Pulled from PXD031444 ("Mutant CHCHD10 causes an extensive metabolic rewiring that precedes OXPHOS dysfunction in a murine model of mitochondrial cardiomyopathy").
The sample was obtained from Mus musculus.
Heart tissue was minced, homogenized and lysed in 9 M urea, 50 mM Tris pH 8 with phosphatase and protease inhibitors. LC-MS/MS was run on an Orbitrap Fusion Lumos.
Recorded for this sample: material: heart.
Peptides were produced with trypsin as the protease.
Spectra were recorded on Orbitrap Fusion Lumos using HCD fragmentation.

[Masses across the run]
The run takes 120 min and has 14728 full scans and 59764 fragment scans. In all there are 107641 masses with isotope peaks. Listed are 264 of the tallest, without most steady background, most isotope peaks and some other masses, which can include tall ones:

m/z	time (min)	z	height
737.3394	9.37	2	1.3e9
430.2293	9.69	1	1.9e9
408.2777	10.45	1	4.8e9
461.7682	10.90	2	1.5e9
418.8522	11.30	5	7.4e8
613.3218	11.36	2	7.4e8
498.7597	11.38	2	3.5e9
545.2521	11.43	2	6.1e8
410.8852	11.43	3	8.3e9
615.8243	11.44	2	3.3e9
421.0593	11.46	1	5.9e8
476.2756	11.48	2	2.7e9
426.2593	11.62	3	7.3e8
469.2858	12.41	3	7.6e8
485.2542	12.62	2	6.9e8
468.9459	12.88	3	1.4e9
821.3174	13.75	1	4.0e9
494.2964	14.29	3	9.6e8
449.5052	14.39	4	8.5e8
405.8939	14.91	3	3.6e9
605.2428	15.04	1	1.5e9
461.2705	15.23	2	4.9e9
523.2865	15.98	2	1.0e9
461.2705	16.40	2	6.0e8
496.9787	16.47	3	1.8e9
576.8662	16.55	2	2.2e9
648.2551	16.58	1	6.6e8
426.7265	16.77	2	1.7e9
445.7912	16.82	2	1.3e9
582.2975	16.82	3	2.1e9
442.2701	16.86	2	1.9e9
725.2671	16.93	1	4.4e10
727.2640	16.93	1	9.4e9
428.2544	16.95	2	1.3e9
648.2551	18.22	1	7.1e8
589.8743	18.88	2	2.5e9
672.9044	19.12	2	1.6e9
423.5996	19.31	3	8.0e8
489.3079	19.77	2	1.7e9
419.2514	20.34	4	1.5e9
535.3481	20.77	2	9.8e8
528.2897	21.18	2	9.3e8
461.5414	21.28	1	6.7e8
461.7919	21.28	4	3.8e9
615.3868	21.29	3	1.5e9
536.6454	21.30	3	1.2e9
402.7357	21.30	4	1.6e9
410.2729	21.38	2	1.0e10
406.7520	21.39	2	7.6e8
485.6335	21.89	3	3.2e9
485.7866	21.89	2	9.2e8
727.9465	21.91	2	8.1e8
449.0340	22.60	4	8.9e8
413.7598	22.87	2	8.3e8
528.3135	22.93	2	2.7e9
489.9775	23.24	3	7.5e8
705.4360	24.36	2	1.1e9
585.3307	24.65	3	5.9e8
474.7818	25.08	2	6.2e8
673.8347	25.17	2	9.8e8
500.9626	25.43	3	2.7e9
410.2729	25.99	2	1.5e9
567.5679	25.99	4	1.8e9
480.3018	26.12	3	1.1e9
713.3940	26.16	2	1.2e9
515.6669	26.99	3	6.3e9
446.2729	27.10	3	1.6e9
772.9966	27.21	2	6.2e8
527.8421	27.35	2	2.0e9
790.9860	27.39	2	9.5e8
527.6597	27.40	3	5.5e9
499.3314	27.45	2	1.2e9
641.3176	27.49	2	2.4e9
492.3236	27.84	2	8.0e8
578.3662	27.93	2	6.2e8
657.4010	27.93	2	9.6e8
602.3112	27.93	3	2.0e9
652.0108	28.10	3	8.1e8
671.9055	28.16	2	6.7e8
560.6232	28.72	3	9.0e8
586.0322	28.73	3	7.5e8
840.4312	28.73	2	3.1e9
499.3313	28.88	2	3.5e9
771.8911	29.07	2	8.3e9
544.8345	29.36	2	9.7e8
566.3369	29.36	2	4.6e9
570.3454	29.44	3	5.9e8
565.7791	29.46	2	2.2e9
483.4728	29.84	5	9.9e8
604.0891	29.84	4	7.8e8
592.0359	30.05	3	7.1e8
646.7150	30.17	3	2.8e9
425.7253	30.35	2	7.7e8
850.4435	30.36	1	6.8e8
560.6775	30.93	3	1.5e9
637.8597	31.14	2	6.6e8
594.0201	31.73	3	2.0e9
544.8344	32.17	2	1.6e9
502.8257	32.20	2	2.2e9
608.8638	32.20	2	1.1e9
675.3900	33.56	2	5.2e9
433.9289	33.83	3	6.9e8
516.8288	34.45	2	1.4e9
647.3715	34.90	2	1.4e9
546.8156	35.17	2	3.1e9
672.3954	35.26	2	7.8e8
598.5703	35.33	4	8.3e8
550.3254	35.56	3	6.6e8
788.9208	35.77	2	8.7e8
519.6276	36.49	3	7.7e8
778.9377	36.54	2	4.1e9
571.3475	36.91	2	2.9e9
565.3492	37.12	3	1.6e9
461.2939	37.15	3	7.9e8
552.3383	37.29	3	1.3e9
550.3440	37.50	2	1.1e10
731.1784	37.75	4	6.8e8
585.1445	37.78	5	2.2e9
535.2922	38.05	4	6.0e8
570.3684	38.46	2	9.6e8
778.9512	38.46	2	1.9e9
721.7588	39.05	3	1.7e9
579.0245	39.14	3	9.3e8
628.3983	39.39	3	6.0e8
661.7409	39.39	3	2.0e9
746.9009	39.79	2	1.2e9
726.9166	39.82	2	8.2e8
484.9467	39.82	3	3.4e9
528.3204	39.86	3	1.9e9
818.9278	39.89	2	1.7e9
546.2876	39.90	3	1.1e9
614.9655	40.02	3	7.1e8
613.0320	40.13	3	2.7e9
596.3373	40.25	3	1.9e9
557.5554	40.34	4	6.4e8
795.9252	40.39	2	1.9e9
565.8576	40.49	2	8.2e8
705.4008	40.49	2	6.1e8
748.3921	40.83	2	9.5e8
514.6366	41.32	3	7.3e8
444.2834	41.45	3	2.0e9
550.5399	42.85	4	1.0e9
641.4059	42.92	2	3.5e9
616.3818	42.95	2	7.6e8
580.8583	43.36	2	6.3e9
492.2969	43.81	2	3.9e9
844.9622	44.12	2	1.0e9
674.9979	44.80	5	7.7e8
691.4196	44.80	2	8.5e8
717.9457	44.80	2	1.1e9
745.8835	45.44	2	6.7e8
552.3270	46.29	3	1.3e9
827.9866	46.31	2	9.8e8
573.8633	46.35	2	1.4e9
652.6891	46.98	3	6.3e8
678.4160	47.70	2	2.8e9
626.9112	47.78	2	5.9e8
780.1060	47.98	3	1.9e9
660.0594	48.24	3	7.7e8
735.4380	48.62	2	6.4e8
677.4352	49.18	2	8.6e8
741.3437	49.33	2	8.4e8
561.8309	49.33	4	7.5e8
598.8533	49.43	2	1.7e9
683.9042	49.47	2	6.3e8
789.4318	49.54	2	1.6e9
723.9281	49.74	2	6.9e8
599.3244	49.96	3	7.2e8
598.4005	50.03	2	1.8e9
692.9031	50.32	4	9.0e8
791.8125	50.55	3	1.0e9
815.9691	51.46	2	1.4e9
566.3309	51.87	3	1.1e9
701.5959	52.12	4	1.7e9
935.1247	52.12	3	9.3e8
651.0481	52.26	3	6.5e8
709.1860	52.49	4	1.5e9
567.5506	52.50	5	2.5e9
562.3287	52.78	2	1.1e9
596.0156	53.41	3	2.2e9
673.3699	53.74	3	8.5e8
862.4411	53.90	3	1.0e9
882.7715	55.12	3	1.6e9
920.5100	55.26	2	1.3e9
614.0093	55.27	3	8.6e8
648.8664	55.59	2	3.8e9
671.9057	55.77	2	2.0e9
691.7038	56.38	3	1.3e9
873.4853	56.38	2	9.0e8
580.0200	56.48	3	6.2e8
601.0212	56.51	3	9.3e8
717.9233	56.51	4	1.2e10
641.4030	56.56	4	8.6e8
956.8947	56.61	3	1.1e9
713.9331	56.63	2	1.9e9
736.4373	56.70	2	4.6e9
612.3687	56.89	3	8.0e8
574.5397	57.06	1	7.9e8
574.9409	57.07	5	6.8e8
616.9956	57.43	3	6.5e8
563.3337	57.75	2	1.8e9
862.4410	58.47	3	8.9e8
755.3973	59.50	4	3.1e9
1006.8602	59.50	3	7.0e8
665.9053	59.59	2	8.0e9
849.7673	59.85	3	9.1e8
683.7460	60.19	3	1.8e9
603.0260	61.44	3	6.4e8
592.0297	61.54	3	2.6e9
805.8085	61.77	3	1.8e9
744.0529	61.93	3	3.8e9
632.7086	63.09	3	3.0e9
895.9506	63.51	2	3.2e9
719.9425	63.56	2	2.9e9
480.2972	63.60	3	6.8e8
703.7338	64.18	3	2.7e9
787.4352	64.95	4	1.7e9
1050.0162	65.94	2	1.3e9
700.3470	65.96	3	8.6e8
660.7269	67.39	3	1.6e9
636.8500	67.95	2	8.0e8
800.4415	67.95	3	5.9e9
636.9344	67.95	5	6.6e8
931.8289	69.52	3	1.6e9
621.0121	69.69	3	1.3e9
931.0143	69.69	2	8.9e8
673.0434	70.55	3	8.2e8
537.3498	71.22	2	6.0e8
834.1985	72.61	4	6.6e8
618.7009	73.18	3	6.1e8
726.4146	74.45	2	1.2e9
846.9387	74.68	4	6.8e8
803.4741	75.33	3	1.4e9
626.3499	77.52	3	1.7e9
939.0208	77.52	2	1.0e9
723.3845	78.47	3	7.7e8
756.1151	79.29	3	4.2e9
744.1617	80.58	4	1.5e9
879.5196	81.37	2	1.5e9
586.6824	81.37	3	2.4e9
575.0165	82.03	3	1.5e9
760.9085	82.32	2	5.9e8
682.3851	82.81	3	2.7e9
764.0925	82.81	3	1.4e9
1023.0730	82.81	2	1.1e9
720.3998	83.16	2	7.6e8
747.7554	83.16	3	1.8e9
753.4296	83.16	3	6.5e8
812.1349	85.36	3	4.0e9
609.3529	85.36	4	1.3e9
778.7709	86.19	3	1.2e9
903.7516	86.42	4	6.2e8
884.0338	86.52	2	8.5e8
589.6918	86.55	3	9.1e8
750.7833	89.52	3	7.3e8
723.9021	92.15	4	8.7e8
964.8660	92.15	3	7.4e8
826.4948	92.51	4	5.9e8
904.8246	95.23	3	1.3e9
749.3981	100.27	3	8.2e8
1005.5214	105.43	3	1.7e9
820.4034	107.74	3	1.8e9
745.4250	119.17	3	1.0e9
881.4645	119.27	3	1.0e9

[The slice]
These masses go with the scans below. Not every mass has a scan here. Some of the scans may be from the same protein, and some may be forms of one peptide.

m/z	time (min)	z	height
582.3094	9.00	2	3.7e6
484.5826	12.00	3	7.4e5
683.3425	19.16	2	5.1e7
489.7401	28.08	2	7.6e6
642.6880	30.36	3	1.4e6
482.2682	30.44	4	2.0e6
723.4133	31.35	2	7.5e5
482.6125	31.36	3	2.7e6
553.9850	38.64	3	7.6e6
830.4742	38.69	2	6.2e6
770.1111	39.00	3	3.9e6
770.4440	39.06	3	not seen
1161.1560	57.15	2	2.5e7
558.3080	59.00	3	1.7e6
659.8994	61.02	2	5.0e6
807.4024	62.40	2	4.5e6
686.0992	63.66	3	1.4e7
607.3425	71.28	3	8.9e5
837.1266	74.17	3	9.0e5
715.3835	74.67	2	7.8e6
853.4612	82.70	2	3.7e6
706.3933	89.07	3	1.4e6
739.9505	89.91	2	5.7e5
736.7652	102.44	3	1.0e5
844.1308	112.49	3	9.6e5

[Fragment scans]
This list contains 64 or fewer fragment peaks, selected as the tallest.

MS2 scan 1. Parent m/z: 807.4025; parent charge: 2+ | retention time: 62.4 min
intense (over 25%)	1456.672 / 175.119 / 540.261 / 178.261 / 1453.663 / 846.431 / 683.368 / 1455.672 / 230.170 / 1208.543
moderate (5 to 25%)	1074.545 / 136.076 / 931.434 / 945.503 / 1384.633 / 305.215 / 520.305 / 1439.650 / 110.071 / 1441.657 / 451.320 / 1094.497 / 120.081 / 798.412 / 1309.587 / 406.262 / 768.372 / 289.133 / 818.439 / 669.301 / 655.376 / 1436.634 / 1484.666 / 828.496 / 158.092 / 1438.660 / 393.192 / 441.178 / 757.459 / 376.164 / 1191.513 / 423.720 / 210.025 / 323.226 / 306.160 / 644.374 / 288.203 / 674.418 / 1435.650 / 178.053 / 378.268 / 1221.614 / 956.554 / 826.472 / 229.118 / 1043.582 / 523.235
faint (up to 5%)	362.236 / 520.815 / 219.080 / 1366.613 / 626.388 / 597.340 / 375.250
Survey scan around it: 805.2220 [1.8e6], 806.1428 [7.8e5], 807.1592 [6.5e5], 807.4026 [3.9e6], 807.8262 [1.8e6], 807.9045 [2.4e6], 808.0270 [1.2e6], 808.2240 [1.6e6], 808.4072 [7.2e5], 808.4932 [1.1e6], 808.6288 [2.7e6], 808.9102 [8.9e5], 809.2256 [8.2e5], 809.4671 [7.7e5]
Proposed sequence: (tmtpro)-TNYYVEFSMR
How sure: 99%
Protein: Histidine-rich glycoprotein (Hrg, Q9ESB3)
Labelled peaks: imm. F = 120.081, imm. Y = 136.076, y1-NH3 = 158.092, y1 = 175.119, SM internal = 219.080, VE internal = 229.118, y2-NH3 = 289.133, cleaved tag = 305.215, y2 = 306.160, y3-NH3 = 376.164, a1 = 378.268, y3 = 393.192, b1 = 406.262, NYY internal = 441.178, b2 = 520.305, y4-NH3 = 523.235, y4 = 540.261, a3 = 655.376, y5 = 669.301, b3 = 683.368, y6 = 768.372, a4 = 818.439, b4 = 846.431, y7 = 931.434, b5 = 945.503, b6 = 1074.545, y8 = 1094.497, y9-NH3 = 1191.513, y9 = 1208.543, b7 = 1221.614

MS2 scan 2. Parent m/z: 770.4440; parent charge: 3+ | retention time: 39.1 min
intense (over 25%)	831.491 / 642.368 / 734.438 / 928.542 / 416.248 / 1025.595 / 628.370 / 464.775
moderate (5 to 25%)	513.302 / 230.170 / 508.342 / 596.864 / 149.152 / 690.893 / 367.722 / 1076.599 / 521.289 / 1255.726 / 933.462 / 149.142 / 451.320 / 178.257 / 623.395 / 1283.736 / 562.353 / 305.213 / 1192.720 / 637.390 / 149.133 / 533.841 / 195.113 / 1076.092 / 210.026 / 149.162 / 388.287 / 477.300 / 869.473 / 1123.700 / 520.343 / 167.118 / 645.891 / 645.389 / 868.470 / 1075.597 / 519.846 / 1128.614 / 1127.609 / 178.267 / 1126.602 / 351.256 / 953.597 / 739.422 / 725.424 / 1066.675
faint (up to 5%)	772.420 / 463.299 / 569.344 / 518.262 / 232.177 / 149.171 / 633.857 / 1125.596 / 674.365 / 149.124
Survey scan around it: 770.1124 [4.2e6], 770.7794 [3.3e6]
Proposed sequence: (tmtpro)-TDK(tmtpro)LGC(cam)PPPPEGK(tmtpro) picked at isotope +1
How sure: 99%
Protein: Histidine-rich glycoprotein (Hrg, Q9ESB3)
Labelled peaks: PP-CO internal = 167.118, PP internal = 195.113, cleaved tag = 305.213, y4(2+) = 367.722, y5(2+) = 416.248, y1 = 451.320, y6(2+) = 464.775, b3(2+) = 477.300, y2 = 508.342, y7(2+) = 513.302, PPPPE internal = 518.262, b2 = 521.289, b4(2+) = 533.841, b5(2+) = 562.353, b6-NH3(2+) = 633.857, y3 = 637.390, b6(2+) = 642.368, b7(2+) = 690.893, y4 = 734.438, b8(2+) = 739.422, y5 = 831.491, y6 = 928.542, b3 = 953.597, y7 = 1025.595, b4 = 1066.675, b5 = 1123.700, a6 = 1255.726, b6 = 1283.736

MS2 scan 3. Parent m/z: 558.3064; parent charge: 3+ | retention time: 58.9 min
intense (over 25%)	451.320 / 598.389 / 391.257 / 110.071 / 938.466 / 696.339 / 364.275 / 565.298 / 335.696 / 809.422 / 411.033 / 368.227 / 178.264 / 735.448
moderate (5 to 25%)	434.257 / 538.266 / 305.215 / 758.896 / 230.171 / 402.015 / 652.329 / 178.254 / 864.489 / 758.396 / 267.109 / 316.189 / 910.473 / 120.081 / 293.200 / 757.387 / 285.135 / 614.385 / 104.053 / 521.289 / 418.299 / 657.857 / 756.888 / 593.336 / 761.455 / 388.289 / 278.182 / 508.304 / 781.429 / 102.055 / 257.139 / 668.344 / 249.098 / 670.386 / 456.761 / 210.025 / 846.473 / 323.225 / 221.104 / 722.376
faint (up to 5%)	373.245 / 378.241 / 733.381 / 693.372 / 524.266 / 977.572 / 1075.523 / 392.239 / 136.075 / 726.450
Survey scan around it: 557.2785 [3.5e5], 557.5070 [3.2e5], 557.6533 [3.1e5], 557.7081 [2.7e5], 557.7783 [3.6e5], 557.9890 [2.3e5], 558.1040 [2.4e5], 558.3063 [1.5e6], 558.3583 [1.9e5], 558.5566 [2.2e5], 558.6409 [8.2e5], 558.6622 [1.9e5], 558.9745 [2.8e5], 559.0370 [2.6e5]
Proposed sequence: (tmtpro)-EMMLEHFK(tmtpro)
How sure: 99%
Protein: DnaJ heat shock protein family (Hsp40) member C13 (Dnajc13, D4AFX7)
Labelled peaks: imm. E = 102.055, imm. M = 104.053, imm. H = 110.071, imm. F = 120.081, EH-H2O internal = 249.098, HF-CO internal = 257.139, EH internal = 267.109, HF internal = 285.135, cleaved tag = 305.215, y3(2+) = 368.227, b1 = 434.257, y1 = 451.320, b6(2+) = 538.266, b2 = 565.298, y2 = 598.389, a3 = 668.344, b3 = 696.339, y3 = 735.448, a4 = 781.429, b4 = 809.422, y4-H2O = 846.473, y4 = 864.489, a5 = 910.473, b5 = 938.466, y5 = 977.572, b6 = 1075.523

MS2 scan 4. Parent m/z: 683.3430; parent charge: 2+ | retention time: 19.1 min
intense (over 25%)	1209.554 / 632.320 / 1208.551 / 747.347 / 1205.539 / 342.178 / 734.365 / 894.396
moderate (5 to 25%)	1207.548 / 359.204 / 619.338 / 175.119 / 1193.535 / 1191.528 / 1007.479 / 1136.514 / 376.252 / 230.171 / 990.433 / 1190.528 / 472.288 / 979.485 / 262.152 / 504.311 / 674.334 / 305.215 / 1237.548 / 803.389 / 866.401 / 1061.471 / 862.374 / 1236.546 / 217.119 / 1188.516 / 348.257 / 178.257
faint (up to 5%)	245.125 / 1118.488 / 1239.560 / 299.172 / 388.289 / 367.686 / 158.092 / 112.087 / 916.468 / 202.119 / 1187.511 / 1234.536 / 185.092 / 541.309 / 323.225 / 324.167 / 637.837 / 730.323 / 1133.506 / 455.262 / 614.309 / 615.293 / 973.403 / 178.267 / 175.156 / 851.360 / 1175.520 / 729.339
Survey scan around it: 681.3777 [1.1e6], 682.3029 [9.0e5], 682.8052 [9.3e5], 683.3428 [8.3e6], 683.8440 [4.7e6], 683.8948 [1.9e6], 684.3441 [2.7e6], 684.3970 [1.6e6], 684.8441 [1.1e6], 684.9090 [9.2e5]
Proposed sequence: (tmtpro)-AQDDC(cam)LPSR
How sure: 99%
Protein: Histidine-rich glycoprotein (Hrg, Q9ESB3)
Labelled peaks: imm. R-NH3 = 112.087, y1-NH3 = 158.092, y1 = 175.119, PS internal = 185.092, y2-NH3 = 245.125, y2 = 262.152, cleaved tag = 305.215, y3-NH3 = 342.178, a1 = 348.257, y3 = 359.204, b1 = 376.252, y4-NH3 = 455.262, y4 = 472.288, b2 = 504.311, y5-H2O = 614.309, y5-NH3 = 615.293, b3 = 619.338, y5 = 632.320, p-H2O(2+) = 674.334, y6-H2O = 729.339, y6-NH3 = 730.323, b4 = 734.365, y6 = 747.347, y7 = 862.374, a5 = 866.401, b5 = 894.396, y8-NH3 = 973.403, a6 = 979.485, y8 = 990.433, b6 = 1007.479

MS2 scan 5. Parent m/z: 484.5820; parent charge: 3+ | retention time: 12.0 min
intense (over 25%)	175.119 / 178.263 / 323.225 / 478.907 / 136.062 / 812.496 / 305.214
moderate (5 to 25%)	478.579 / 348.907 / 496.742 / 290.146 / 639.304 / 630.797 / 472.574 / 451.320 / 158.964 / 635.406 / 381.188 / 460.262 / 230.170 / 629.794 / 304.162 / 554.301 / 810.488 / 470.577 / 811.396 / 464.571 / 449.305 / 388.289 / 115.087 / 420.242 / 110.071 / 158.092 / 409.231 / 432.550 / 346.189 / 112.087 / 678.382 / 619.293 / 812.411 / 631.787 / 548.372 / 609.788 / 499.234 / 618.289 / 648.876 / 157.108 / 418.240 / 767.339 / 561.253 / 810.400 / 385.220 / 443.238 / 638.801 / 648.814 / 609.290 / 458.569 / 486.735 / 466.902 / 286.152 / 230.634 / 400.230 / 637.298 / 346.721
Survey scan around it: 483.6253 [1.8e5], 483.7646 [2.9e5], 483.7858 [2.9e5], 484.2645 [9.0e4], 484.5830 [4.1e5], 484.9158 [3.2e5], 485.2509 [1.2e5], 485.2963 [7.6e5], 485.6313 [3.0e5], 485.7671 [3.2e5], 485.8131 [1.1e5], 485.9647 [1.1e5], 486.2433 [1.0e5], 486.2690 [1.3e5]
Proposed sequence: (tmtpro)-DRDWDRER
How sure: 95%
Protein: Band 4.1-like protein 1 (Epb41l1, Q9Z2H5)
Labelled peaks: imm. R-NH3 = 112.087, y1-H2O = 157.108, y1-NH3 = 158.092, y1 = 175.119, y3(2+) = 230.634, y2-H2O = 286.152, y2 = 304.162, cleaved tag = 305.214, b3(2+) = 346.189, y5(2+) = 381.188, b1 = 420.242, y3-NH3 = 443.238, y3 = 460.262, p-H2O(3+) = 478.579, p-NH3(3+) = 478.907, b5(2+) = 496.742, b7-NH3(2+) = 630.797

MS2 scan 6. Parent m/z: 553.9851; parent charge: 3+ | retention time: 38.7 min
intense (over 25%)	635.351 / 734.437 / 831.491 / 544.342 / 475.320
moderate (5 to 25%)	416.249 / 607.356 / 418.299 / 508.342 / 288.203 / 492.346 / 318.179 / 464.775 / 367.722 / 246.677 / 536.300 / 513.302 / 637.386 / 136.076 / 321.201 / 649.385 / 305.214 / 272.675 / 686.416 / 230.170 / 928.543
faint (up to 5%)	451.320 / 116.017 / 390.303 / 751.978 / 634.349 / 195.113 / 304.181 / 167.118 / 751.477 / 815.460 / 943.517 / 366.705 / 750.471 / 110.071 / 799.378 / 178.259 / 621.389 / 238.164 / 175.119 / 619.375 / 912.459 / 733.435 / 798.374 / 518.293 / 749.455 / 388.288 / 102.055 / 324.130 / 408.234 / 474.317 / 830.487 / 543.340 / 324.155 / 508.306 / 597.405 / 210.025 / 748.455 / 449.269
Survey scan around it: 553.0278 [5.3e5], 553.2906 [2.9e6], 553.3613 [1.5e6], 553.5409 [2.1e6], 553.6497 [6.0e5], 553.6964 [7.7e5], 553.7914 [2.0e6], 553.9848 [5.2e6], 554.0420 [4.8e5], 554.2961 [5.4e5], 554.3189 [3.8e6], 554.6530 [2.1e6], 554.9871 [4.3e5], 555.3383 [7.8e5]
Proposed sequence: (tmtpro)-LGC(cam)PPPPEGK(tmtpro)
How sure: 99%
Protein: Histidine-rich glycoprotein (Hrg, Q9ESB3)
Labelled peaks: imm. E = 102.055, PP-CO internal = 167.118, PP internal = 195.113, cleaved tag = 305.214, PPE internal = 324.155, y4(2+) = 367.722, a1 = 390.303, y5(2+) = 416.249, b1 = 418.299, y1 = 451.320, y6(2+) = 464.775, b2 = 475.320, y2 = 508.342, y7(2+) = 513.302, a3 = 607.356, y3-H2O = 619.375, b3 = 635.351, y3 = 637.386, y4 = 734.437, y5 = 831.491, y6 = 928.543
Probable second peptide in the scan: (tmtpro)-SGSIVVEGHELHEEDIR (4+, m/z 553.29): y1 = 175.119, y2 = 288.203, b2 = 449.269, b3 = 536.300, b4 = 649.385, b5 = 748.455, y6 = 798.374

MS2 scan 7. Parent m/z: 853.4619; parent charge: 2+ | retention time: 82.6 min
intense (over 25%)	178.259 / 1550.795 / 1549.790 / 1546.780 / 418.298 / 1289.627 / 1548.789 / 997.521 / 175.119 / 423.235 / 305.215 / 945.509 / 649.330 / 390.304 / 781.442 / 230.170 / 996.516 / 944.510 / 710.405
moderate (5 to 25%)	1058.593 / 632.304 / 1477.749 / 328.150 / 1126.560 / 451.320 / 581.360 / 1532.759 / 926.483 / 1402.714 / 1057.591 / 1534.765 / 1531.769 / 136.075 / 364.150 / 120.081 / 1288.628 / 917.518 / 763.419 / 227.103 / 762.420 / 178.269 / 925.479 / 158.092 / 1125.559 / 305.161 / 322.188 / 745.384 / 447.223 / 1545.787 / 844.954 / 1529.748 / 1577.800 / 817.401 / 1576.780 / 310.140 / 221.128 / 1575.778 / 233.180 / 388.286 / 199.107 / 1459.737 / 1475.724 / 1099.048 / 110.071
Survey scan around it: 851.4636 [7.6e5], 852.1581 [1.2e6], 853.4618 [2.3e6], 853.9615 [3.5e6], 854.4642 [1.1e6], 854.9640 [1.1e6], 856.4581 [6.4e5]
Proposed sequence: (tmtpro)-LYEAYLPETFR
How sure: 99%
Protein: Stromal membrane-associated protein 2 (Smap2, Q7TN29)
Labelled peaks: imm. F = 120.081, imm. Y = 136.075, y1-NH3 = 158.092, y1 = 175.119, y2-NH3 = 305.161, cleaved tag = 305.215, PET-H2O internal = 310.140, y2 = 322.188, PET internal = 328.150, YEA internal = 364.150, a1 = 390.304, b1 = 418.298, y3 = 423.235, b2 = 581.360, y5-NH3 = 632.304, y5 = 649.330, b3 = 710.405, y6-NH3 = 745.384, y6 = 762.420, b4 = 781.442, p-NH3(2+) = 844.954, y7 = 925.479, b5 = 944.510, y8 = 996.516, b6 = 1057.591, y9 = 1125.559, y10 = 1288.628

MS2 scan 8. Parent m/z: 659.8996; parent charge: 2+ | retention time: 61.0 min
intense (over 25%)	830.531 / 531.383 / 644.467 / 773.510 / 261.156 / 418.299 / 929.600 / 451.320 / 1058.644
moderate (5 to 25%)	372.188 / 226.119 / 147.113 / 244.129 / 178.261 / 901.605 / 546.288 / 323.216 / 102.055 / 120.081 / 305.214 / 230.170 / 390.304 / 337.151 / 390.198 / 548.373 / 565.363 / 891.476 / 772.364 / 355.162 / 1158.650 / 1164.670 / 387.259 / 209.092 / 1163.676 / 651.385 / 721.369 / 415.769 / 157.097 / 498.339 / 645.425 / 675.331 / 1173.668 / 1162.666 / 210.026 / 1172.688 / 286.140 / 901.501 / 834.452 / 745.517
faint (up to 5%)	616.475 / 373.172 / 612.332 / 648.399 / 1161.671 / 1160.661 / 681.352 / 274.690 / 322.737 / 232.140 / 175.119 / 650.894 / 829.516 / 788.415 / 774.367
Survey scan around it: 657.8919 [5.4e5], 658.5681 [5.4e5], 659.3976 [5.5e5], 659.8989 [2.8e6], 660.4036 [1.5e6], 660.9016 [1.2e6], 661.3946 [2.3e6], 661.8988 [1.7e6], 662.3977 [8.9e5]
Proposed sequence: (tmtpro)-LLLELEER
How sure: 95%
Protein: Zinc finger protein 219 (Znf219, Q6IQX8)
Labelled peaks: imm. E = 102.055, y1 = 175.119, cleaved tag = 305.214, a1 = 390.304, b1 = 418.299, b2 = 531.383, y4 = 546.288, a3 = 616.475, b3 = 644.467, p-H2O(2+) = 650.894, p-NH3(2+) = 651.385, y5 = 675.331, a4 = 745.517, b4 = 773.510, y6 = 788.415, y7 = 901.501

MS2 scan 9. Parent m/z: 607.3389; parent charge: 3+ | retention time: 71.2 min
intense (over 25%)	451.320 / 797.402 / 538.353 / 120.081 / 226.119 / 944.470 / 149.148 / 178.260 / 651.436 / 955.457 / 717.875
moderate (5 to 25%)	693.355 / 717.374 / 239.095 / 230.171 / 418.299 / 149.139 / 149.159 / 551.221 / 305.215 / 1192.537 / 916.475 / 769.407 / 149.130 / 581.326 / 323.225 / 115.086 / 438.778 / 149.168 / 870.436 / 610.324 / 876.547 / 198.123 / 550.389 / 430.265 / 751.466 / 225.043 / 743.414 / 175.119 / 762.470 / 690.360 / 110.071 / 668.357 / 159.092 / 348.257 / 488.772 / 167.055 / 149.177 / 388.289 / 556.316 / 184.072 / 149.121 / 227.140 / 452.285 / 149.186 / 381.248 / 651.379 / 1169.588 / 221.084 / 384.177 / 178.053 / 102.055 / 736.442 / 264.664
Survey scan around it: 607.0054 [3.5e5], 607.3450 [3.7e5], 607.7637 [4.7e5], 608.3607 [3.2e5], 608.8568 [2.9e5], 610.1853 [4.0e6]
Proposed sequence: (tmtpro)-FESEFPQISK(tmtpro)
How sure: 90%
Protein: Histidine-rich glycoprotein (Hrg, Q9ESB3)
Labelled peaks: imm. E = 102.055, imm. F = 120.081, PQ-CO internal = 198.123, PQ internal = 226.119, cleaved tag = 305.215, y4-H2O(2+) = 381.248, y5-NH3(2+) = 430.265, y5(2+) = 438.778, y1 = 451.320, b1 = 452.285, y2 = 538.353, b2 = 581.326, y3 = 651.436, b3 = 668.357, y4-NH3 = 762.470, a4 = 769.407, b4 = 797.402, y5 = 876.547, a5 = 916.475, b5 = 944.470, b7 = 1169.588

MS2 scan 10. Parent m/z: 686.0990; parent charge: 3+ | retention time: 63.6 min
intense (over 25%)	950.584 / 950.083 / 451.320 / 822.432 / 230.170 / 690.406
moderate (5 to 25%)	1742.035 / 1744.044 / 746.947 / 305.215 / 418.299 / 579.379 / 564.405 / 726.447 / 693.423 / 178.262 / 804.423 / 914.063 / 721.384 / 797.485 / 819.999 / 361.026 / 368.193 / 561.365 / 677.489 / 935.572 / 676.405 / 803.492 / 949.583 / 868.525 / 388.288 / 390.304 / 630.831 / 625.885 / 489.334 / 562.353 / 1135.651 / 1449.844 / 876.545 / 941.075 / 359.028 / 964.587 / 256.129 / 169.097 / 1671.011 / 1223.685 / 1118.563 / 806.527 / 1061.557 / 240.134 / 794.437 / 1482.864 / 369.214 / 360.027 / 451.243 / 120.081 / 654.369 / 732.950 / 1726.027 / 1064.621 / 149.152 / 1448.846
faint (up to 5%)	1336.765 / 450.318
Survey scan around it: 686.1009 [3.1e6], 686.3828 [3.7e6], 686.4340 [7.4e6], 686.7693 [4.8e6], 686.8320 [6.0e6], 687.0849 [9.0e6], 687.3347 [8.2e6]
Proposed sequence: (tmtpro)-IAK(tmtpro)AEEELIK(tmtpro)
How sure: 99%
Protein: Isoform 2 of Myc box-dependent-interacting protein 1 (Bin1, O08539-2) (or a close relative)
Labelled peaks: cleaved tag = 305.215, a1 = 390.304, b1 = 418.299, y1 = 451.320, b2 = 489.334, b5(2+) = 561.365, y2 = 564.405, b6(2+) = 625.885, y3 = 677.489, b7(2+) = 690.406, b8(2+) = 746.947, b9(2+) = 803.492, y4 = 806.527, y9(2+) = 819.999, y5 = 935.572, y6 = 1064.621, y7 = 1135.651

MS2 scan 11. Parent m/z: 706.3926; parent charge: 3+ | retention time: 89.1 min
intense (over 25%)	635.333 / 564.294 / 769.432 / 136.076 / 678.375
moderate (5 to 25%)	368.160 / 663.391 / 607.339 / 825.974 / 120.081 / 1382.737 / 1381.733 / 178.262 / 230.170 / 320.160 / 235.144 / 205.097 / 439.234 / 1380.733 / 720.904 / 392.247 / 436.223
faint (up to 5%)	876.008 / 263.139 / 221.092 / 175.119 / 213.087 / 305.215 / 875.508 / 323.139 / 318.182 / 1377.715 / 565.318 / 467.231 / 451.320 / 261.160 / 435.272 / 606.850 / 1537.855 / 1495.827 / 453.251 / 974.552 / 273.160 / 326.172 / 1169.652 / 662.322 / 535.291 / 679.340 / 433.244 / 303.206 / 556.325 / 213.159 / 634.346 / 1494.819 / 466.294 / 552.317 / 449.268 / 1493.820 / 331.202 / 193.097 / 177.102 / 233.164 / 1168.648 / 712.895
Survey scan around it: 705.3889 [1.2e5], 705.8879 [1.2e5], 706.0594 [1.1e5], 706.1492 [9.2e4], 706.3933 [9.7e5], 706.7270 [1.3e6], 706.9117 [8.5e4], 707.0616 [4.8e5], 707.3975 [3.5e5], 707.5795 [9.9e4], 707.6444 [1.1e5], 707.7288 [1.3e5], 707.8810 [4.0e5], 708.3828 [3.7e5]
Proposed sequence: FGYVLPDITK(tmtpro)DELFR
How sure: 99%
Protein: Large ribosomal subunit protein uL15m (Mrpl15, Q9CPR5)
Labelled peaks: imm. F = 120.081, imm. Y = 136.076, y1 = 175.119, a2 = 177.102, b2 = 205.097, cleaved tag = 305.215, GYV internal = 320.160, LPD internal = 326.172, b3 = 368.160, GYVL internal = 433.244, y3 = 435.272, a4 = 439.234, b4 = 467.231, y6(2+) = 556.325, y7(2+) = 606.850, y8(2+) = 663.391, y5 = 679.340, y9(2+) = 720.904, y10(2+) = 769.432, y11(2+) = 825.974, y12(2+) = 875.508, y12(2+) iso1 = 876.008, PDITK(tmtpro)D internal = 974.552, y10 = 1537.855

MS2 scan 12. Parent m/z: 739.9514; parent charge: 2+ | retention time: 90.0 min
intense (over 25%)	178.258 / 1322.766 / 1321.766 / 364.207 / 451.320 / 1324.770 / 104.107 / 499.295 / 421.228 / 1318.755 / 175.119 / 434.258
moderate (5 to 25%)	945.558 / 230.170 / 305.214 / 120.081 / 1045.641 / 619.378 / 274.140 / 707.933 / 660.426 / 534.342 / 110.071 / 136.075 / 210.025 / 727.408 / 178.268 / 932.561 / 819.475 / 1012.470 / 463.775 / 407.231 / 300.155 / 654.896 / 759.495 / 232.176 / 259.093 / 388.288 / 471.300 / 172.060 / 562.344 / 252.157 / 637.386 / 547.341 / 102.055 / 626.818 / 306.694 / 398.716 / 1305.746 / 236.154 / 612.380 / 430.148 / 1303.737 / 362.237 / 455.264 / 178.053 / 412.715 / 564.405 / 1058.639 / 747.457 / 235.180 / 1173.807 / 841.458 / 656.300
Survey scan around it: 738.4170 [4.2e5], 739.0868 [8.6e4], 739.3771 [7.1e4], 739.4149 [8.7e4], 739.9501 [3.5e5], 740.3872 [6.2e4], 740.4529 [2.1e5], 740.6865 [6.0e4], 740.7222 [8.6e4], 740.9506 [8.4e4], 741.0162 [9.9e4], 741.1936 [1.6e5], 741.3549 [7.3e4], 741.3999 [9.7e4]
Proposed sequence: (tmtpro)-ELIVGEIFVR
How sure: 99%
Protein: DnaJ heat shock protein family (Hsp40) member C13 (Dnajc13, D4AFX7)
Labelled peaks: imm. E = 102.055, imm. F = 120.081, y1 = 175.119, cleaved tag = 305.214, b1 = 434.258, y4 = 534.342, b2 = 547.341, b3 = 660.426, b4 = 759.495, y7 = 819.475, y8 = 932.561, b6 = 945.558, y9 = 1045.641, b7 = 1058.639

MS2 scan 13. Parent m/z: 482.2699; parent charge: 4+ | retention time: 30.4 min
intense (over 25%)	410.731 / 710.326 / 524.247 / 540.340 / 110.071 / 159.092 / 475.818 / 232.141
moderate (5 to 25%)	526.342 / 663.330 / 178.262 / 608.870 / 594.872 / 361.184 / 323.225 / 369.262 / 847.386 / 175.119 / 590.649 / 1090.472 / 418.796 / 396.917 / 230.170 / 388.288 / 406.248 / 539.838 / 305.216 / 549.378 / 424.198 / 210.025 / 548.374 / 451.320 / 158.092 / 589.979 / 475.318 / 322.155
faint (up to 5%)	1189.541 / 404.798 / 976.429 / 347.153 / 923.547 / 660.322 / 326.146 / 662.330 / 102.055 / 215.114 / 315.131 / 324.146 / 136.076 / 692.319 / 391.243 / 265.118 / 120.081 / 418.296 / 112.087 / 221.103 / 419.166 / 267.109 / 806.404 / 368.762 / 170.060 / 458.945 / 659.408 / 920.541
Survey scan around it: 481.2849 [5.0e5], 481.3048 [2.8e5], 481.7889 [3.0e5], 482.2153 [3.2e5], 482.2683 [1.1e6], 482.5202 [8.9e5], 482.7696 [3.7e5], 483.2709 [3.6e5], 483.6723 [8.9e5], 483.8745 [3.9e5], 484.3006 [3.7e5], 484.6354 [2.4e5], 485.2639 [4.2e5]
Proposed sequence: (tmtpro)-K(tmtpro)VNEHWYEGR
How sure: 99%
Protein: Vinexin (Sorbs3, Q9R1Z8)
Labelled peaks: imm. E = 102.055, imm. H = 110.071, imm. R-NH3 = 112.087, imm. Y = 136.076, y1-NH3 = 158.092, imm. W = 159.092, y1 = 175.119, y2-NH3 = 215.114, y2 = 232.141, EH internal = 267.109, cleaved tag = 305.216, HW internal = 324.146, y7(3+) = 326.146, y5-NH3(2+) = 347.153, y3 = 361.184, b1(2+) = 369.262, b5(3+) = 406.248, b2(2+) = 418.796, y6(2+) = 424.198, b3(2+) = 475.818, y4 = 524.247, b4(2+) = 540.340, b5(2+) = 608.870, y5-H2O = 692.319, y5 = 710.326, y6 = 847.386, y7 = 976.429, y8 = 1090.472, y9 = 1189.541

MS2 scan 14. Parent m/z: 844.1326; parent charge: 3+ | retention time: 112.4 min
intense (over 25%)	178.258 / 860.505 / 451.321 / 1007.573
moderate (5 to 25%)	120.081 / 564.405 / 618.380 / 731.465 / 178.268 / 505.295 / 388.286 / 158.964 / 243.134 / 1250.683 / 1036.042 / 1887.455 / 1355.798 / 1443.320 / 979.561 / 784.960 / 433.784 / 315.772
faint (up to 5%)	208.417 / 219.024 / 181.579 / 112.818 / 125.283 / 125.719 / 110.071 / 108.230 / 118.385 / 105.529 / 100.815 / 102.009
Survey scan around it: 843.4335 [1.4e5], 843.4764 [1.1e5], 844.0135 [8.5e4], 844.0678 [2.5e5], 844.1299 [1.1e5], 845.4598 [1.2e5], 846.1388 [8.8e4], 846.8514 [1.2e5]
Proposed sequence: (tmtpro)-AELLEFLESQQENMIK(tmtpro)
How sure: 90%
Protein: DnaJ heat shock protein family (Hsp40) member C13 (Dnajc13, D4AFX7)
Labelled peaks: imm. F = 120.081, EL internal = 243.134, y1 = 451.321, b2 = 505.295, y2 = 564.405, b3 = 618.380, b4 = 731.465, b5 = 860.505, b6 = 1007.573

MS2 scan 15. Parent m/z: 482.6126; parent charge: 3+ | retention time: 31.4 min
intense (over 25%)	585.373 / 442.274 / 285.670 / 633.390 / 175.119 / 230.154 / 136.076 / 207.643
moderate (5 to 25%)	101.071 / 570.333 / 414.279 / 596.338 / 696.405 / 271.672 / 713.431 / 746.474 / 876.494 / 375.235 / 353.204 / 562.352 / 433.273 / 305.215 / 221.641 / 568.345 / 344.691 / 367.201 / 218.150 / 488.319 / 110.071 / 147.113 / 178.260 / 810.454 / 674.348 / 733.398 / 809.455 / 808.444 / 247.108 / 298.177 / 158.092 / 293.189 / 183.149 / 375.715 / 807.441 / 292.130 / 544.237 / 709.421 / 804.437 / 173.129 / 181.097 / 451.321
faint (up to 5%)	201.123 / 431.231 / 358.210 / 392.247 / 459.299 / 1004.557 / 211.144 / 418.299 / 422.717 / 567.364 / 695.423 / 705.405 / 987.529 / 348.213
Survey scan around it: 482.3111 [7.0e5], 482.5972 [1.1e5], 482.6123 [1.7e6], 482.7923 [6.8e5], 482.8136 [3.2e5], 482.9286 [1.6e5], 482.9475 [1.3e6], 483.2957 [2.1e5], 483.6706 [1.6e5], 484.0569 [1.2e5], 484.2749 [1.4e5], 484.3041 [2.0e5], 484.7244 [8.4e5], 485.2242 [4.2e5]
Proposed sequence: (tmtpro)-HQYQPLSLR
How sure: 99%
Protein: Large ribosomal subunit protein uL15m (Mrpl15, Q9CPR5)
Labelled peaks: imm. Q = 101.071, imm. H = 110.071, imm. Y = 136.076, y1-NH3 = 158.092, LS-CO internal = 173.129, y1 = 175.119, PL-CO internal = 183.149, LS internal = 201.123, PL internal = 211.144, b1(2+) = 221.641, b2(2+) = 285.670, QY internal = 292.130, y5(2+) = 293.189, PLS internal = 298.177, cleaved tag = 305.215, y6-H2O(2+) = 348.213, y3-NH3 = 358.210, b3(2+) = 367.201, y3 = 375.235, a1 = 414.279, b4-NH3(2+) = 422.717, b4(2+) = 431.231, b1 = 442.274, y4 = 488.319, y5-H2O = 567.364, y5-NH3 = 568.345, b2 = 570.333, y5 = 585.373, y6-H2O = 695.423, y6-NH3 = 696.405, a3 = 705.405, y6 = 713.431, b3 = 733.398, y7 = 876.494, y8-NH3 = 987.529, y8 = 1004.557

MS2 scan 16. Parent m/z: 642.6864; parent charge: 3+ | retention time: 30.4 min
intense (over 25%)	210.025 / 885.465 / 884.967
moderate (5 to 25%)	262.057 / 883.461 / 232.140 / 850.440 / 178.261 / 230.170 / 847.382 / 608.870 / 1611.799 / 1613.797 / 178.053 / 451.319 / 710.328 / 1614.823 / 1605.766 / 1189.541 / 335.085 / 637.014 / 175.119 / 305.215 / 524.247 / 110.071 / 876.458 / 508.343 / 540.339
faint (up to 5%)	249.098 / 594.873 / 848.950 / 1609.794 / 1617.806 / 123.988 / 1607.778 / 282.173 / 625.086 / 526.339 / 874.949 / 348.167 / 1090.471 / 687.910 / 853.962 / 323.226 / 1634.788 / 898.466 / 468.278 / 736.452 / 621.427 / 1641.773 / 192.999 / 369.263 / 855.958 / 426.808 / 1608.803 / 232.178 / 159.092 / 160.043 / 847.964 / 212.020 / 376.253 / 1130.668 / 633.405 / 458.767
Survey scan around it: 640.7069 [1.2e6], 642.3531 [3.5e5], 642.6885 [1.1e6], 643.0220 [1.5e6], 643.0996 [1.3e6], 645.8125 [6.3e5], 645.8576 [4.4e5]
Same neutral mass as scan 13, at another charge and at about the same time. Recurring here: that scan's b5(2+), y1, y2, y4, y5, y6, y8 and y9.
Proposed sequence: (tmtpro)-K(tmtpro)VNEHWYEGR
How sure: 99%
Protein: Vinexin (Sorbs3, Q9R1Z8)
Labelled peaks: imm. H = 110.071, imm. W = 159.092, y1 = 175.119, y2 = 232.140, cleaved tag = 305.215, b1(2+) = 369.263, y4 = 524.247, b4(2+) = 540.339, b5(2+) = 608.870, p-NH3(3+) = 637.014, y5 = 710.328, y6 = 847.382, b8(2+) = 847.964, y8 = 1090.471, y9 = 1189.541

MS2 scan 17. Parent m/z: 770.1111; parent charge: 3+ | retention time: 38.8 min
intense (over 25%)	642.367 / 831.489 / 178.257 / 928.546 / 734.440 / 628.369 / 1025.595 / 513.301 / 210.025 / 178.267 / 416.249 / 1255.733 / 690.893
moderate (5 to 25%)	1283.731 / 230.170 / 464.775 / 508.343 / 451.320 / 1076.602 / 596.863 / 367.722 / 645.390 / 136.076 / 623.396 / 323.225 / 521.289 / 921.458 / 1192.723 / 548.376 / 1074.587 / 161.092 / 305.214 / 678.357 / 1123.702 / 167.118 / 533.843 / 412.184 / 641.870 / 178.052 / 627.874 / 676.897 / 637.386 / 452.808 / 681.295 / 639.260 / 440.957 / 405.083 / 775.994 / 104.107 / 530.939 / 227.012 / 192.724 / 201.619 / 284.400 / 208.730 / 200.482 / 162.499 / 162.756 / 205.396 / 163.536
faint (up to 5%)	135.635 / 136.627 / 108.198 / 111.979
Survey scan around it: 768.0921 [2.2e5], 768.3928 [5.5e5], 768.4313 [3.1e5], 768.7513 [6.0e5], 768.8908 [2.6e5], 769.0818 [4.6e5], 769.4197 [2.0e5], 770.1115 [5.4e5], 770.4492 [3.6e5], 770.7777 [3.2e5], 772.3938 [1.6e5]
Against scan 6, this peptide measures about 648.38 Da heavier. Shared peaks include scan 6's y3, y4, y4(2+), y5, y5(2+), y6, y6(2+) and y7(2+). Shifted by that mass: that scan's b2 to 1123.702 (b5 here), b3 to 1283.731 (b6 here).
Proposed sequence: (tmtpro)-TDK(tmtpro)LGC(cam)PPPPEGK(tmtpro)
How sure: 99%
Protein: Histidine-rich glycoprotein (Hrg, Q9ESB3)
Labelled peaks: cleaved tag = 305.214, y4(2+) = 367.722, y5(2+) = 416.249, y1 = 451.320, y6(2+) = 464.775, y2 = 508.343, y7(2+) = 513.301, b2 = 521.289, b4(2+) = 533.843, y3 = 637.386, b6(2+) = 642.367, b7(2+) = 690.893, y4 = 734.440, y5 = 831.489, y6 = 928.546, y7 = 1025.595, b5 = 1123.702, a6 = 1255.733, b6 = 1283.731

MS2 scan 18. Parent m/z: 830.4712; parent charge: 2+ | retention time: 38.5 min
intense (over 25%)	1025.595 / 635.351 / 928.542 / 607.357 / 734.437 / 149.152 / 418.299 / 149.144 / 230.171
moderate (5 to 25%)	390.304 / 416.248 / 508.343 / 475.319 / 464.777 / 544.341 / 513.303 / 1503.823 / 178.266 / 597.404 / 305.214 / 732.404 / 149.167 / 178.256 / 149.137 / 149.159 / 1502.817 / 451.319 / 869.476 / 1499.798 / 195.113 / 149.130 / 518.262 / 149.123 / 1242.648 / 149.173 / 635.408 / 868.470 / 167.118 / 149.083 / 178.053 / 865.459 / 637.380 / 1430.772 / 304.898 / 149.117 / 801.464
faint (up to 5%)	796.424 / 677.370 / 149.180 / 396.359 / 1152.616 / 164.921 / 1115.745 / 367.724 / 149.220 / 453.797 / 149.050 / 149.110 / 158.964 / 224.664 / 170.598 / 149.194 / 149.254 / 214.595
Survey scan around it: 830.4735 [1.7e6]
The same neutral mass as scan 6, at another charge and at about the same time. The peaks in common include scan 6's y1, y2, y3, y4, y5(2+), y6, y6(2+) and y7(2+).
Proposed sequence: (tmtpro)-LGC(cam)PPPPEGK(tmtpro)
How sure: 99%
Protein: Histidine-rich glycoprotein (Hrg, Q9ESB3)
Labelled peaks: PP-CO internal = 167.118, PP internal = 195.113, cleaved tag = 305.214, a1 = 390.304, y5(2+) = 416.248, b1 = 418.299, y1 = 451.319, y6(2+) = 464.777, b2 = 475.319, y2 = 508.343, y7(2+) = 513.303, PPPPE internal = 518.262, a3 = 607.357, b3 = 635.351, y3 = 637.380, b4 = 732.404, y4 = 734.437, y6 = 928.542, y7 = 1025.595, b8 = 1152.616, y9 = 1242.648

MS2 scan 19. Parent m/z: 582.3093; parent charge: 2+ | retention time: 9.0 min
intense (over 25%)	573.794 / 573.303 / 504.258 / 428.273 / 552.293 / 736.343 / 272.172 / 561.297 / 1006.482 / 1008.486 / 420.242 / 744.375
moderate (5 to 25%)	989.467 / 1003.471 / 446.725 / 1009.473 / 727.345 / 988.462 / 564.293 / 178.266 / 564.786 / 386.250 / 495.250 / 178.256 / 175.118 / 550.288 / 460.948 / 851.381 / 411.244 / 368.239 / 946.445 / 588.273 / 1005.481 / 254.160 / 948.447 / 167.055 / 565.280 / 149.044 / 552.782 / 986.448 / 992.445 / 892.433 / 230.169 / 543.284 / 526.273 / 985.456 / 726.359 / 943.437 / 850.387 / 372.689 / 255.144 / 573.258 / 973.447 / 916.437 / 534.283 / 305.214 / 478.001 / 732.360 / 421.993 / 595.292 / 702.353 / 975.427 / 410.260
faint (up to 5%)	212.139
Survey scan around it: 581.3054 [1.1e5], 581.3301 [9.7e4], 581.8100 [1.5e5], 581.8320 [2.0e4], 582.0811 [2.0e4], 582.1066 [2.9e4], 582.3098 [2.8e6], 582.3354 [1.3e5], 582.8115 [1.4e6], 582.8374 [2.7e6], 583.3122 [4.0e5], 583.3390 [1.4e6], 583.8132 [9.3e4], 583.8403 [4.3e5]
Proposed sequence: (tmtpro)-DNSDRPR
How sure: 95%
Protein: Histidine-rich glycoprotein (Hrg, Q9ESB3)
Labelled peaks: y1 = 175.118, y2-H2O = 254.160, y2-NH3 = 255.144, y2 = 272.172, cleaved tag = 305.214, y6(2+) = 372.689, y3-H2O = 410.260, y3-NH3 = 411.244, b1 = 420.242, y3 = 428.273, b5(2+) = 446.725, b6(2+) = 495.250, y4-NH3 = 526.273, b2 = 534.283, p-H2O(2+) = 573.303, p-NH3(2+) = 573.794, y6-H2O = 726.359, y6-NH3 = 727.345, b4 = 736.343, y6 = 744.375, b5 = 892.433

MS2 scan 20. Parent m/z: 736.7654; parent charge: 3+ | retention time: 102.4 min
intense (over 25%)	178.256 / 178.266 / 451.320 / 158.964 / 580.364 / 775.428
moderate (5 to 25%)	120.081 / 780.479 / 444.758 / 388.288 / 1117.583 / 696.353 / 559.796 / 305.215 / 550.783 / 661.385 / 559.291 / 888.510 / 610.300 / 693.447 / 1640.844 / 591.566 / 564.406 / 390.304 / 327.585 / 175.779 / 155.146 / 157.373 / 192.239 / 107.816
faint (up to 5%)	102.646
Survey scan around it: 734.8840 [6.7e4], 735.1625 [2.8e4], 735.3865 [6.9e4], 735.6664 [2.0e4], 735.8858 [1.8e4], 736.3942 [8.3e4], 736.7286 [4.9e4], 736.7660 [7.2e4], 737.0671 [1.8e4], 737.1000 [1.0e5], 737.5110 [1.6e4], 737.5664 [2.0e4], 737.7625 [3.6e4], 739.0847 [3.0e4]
Proposed sequence: (tmtpro)-LN(deam)QNLNDVLVSLEK(tmtpro)
How sure: 70%
Other candidates: (tmtpro)-LNQ(deam)NLNDVLVSLEK(tmtpro), 25%
Positional isomers that this scan does not fully resolve.
Protein: Isoform 2 of Myc box-dependent-interacting protein 1 (Bin1, O08539-2) (or a close relative)
Labelled peaks for the first candidate: cleaved tag = 305.215, a1 = 390.304, y1 = 451.320, y2 = 580.364, b3 = 661.385, y3 = 693.447, b4 = 775.428, y4 = 780.479, b5 = 888.510, b7 = 1117.583

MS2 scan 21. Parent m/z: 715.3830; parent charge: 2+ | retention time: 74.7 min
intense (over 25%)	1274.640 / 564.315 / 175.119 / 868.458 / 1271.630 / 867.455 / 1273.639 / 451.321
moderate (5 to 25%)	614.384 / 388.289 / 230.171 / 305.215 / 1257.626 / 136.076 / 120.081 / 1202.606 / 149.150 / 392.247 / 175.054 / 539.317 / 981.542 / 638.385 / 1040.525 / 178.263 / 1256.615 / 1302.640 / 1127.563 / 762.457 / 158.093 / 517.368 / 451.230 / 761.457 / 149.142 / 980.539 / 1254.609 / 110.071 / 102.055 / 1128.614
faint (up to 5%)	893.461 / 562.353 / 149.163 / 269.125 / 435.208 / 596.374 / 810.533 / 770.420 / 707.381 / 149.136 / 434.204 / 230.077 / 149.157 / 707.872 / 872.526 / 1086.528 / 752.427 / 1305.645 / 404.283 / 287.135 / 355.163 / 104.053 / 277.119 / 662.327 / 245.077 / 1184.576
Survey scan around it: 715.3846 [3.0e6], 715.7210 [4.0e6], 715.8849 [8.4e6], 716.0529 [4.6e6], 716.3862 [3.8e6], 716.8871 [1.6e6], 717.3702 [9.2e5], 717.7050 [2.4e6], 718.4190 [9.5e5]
Proposed sequence: unknown

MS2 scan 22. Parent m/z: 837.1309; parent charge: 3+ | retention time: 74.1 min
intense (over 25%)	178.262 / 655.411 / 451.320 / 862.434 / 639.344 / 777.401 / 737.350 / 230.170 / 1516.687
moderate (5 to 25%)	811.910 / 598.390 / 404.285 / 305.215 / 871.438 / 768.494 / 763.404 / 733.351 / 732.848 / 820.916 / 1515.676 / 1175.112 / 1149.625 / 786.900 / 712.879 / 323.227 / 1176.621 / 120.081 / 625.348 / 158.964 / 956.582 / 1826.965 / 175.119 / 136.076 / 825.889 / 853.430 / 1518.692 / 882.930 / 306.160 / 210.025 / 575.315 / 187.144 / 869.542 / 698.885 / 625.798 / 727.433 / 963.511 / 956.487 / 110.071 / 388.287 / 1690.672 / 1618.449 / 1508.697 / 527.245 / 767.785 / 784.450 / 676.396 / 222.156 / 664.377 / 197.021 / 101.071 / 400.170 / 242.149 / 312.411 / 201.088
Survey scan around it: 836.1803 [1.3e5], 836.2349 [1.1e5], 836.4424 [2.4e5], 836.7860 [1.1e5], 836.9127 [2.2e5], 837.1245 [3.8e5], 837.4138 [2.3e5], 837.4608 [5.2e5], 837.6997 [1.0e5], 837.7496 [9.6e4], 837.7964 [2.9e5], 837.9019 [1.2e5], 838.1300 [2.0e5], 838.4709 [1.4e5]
Proposed sequence: (tmtpro)-IRPGEYEQFESTIGFK(tmtpro)
How sure: 90%
Protein: Band 4.1-like protein 1 (Epb41l1, Q9Z2H5)
Labelled peaks: imm. Q = 101.071, imm. F = 120.081, imm. Y = 136.076, cleaved tag = 305.215, y1 = 451.320, b7(2+) = 575.315, y2 = 598.390, b8(2+) = 639.344, y3 = 655.411, b9(2+) = 712.879, y4 = 768.494, b10(2+) = 777.401, b11-H2O(2+) = 811.910, b11(2+) = 820.916, b12-H2O(2+) = 862.434, y5 = 869.542, b12(2+) = 871.438, y12-NH3(2+) = 882.930, b14(2+) = 956.487, y6 = 956.582, b7 = 1149.625

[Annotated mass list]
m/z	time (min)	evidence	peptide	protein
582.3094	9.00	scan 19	(tmtpro)-DNSDRPR	Hrg
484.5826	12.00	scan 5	(tmtpro)-DRDWDRER	Epb41l1
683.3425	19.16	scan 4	(tmtpro)-AQDDC(cam)LPSR	Hrg
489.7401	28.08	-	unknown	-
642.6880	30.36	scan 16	(tmtpro)-K(tmtpro)VNEHWYEGR	Sorbs3
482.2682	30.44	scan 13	(tmtpro)-K(tmtpro)VNEHWYEGR	Sorbs3
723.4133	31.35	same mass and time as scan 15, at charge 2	(tmtpro)-HQYQPLSLR	Mrpl15
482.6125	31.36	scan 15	(tmtpro)-HQYQPLSLR	Mrpl15
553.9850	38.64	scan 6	(tmtpro)-LGC(cam)PPPPEGK(tmtpro)	Hrg
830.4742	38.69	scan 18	(tmtpro)-LGC(cam)PPPPEGK(tmtpro)	Hrg
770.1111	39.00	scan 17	(tmtpro)-TDK(tmtpro)LGC(cam)PPPPEGK(tmtpro)	Hrg
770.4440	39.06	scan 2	(tmtpro)-TDK(tmtpro)LGC(cam)PPPPEGK(tmtpro) picked at isotope +1	Hrg
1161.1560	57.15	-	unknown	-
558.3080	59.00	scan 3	(tmtpro)-EMMLEHFK(tmtpro)	Dnajc13
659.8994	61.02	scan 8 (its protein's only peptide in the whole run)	(tmtpro)-LLLELEER	Znf219 (rests on one peptide)
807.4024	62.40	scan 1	(tmtpro)-TNYYVEFSMR	Hrg
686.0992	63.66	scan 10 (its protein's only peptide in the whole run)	(tmtpro)-IAK(tmtpro)AEEELIK(tmtpro)	Bin1 (or a close relative) (rests on one peptide)
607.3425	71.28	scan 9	(tmtpro)-FESEFPQISK(tmtpro)	Hrg
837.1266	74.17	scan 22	(tmtpro)-IRPGEYEQFESTIGFK(tmtpro)	Epb41l1
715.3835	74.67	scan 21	unknown	-
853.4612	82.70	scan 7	(tmtpro)-LYEAYLPETFR	Smap2
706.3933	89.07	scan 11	FGYVLPDITK(tmtpro)DELFR	Mrpl15
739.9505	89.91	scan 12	(tmtpro)-ELIVGEIFVR	Dnajc13
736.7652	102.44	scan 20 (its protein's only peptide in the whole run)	(tmtpro)-LN(deam)QNLNDVLVSLEK(tmtpro) (site uncertain)	Bin1 (or a close relative) (rests on one peptide)
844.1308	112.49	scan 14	(tmtpro)-AELLEFLESQQENMIK(tmtpro)	Dnajc13

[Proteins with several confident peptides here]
- Scans 1, 2, 4, 6, 9, 17, 18 and 19: 6 peptides of Histidine-rich glycoprotein (Hrg, Q9ESB3). These scans cover residues 85-93, 190-199, 283-302 and 508-517 of its 525 residues.
- Scans 3, 12 and 14: 3 peptides of DnaJ heat shock protein family (Hsp40) member C13 (Dnajc13, D4AFX7). These scans cover residues 1655-1670, 1690-1699 and 1949-1956 of its 2248 residues.
- Scans 5 and 22: 2 peptides of Band 4.1-like protein 1 (Epb41l1, Q9Z2H5). These scans cover residues 338-353 and 529-536 of its 879 residues.
- Scans 10 and 20: 2 peptides of Isoform 2 of Myc box-dependent-interacting protein 1 (Bin1, O08539-2). These scans cover residues 171-180 and 228-241 of its 434 residues. Each could also come from a close relative.
- Scans 11 and 15: 2 peptides of Large ribosomal subunit protein uL15m (Mrpl15, Q9CPR5). These scans cover residues 90-98 and 239-253 of its 295 residues.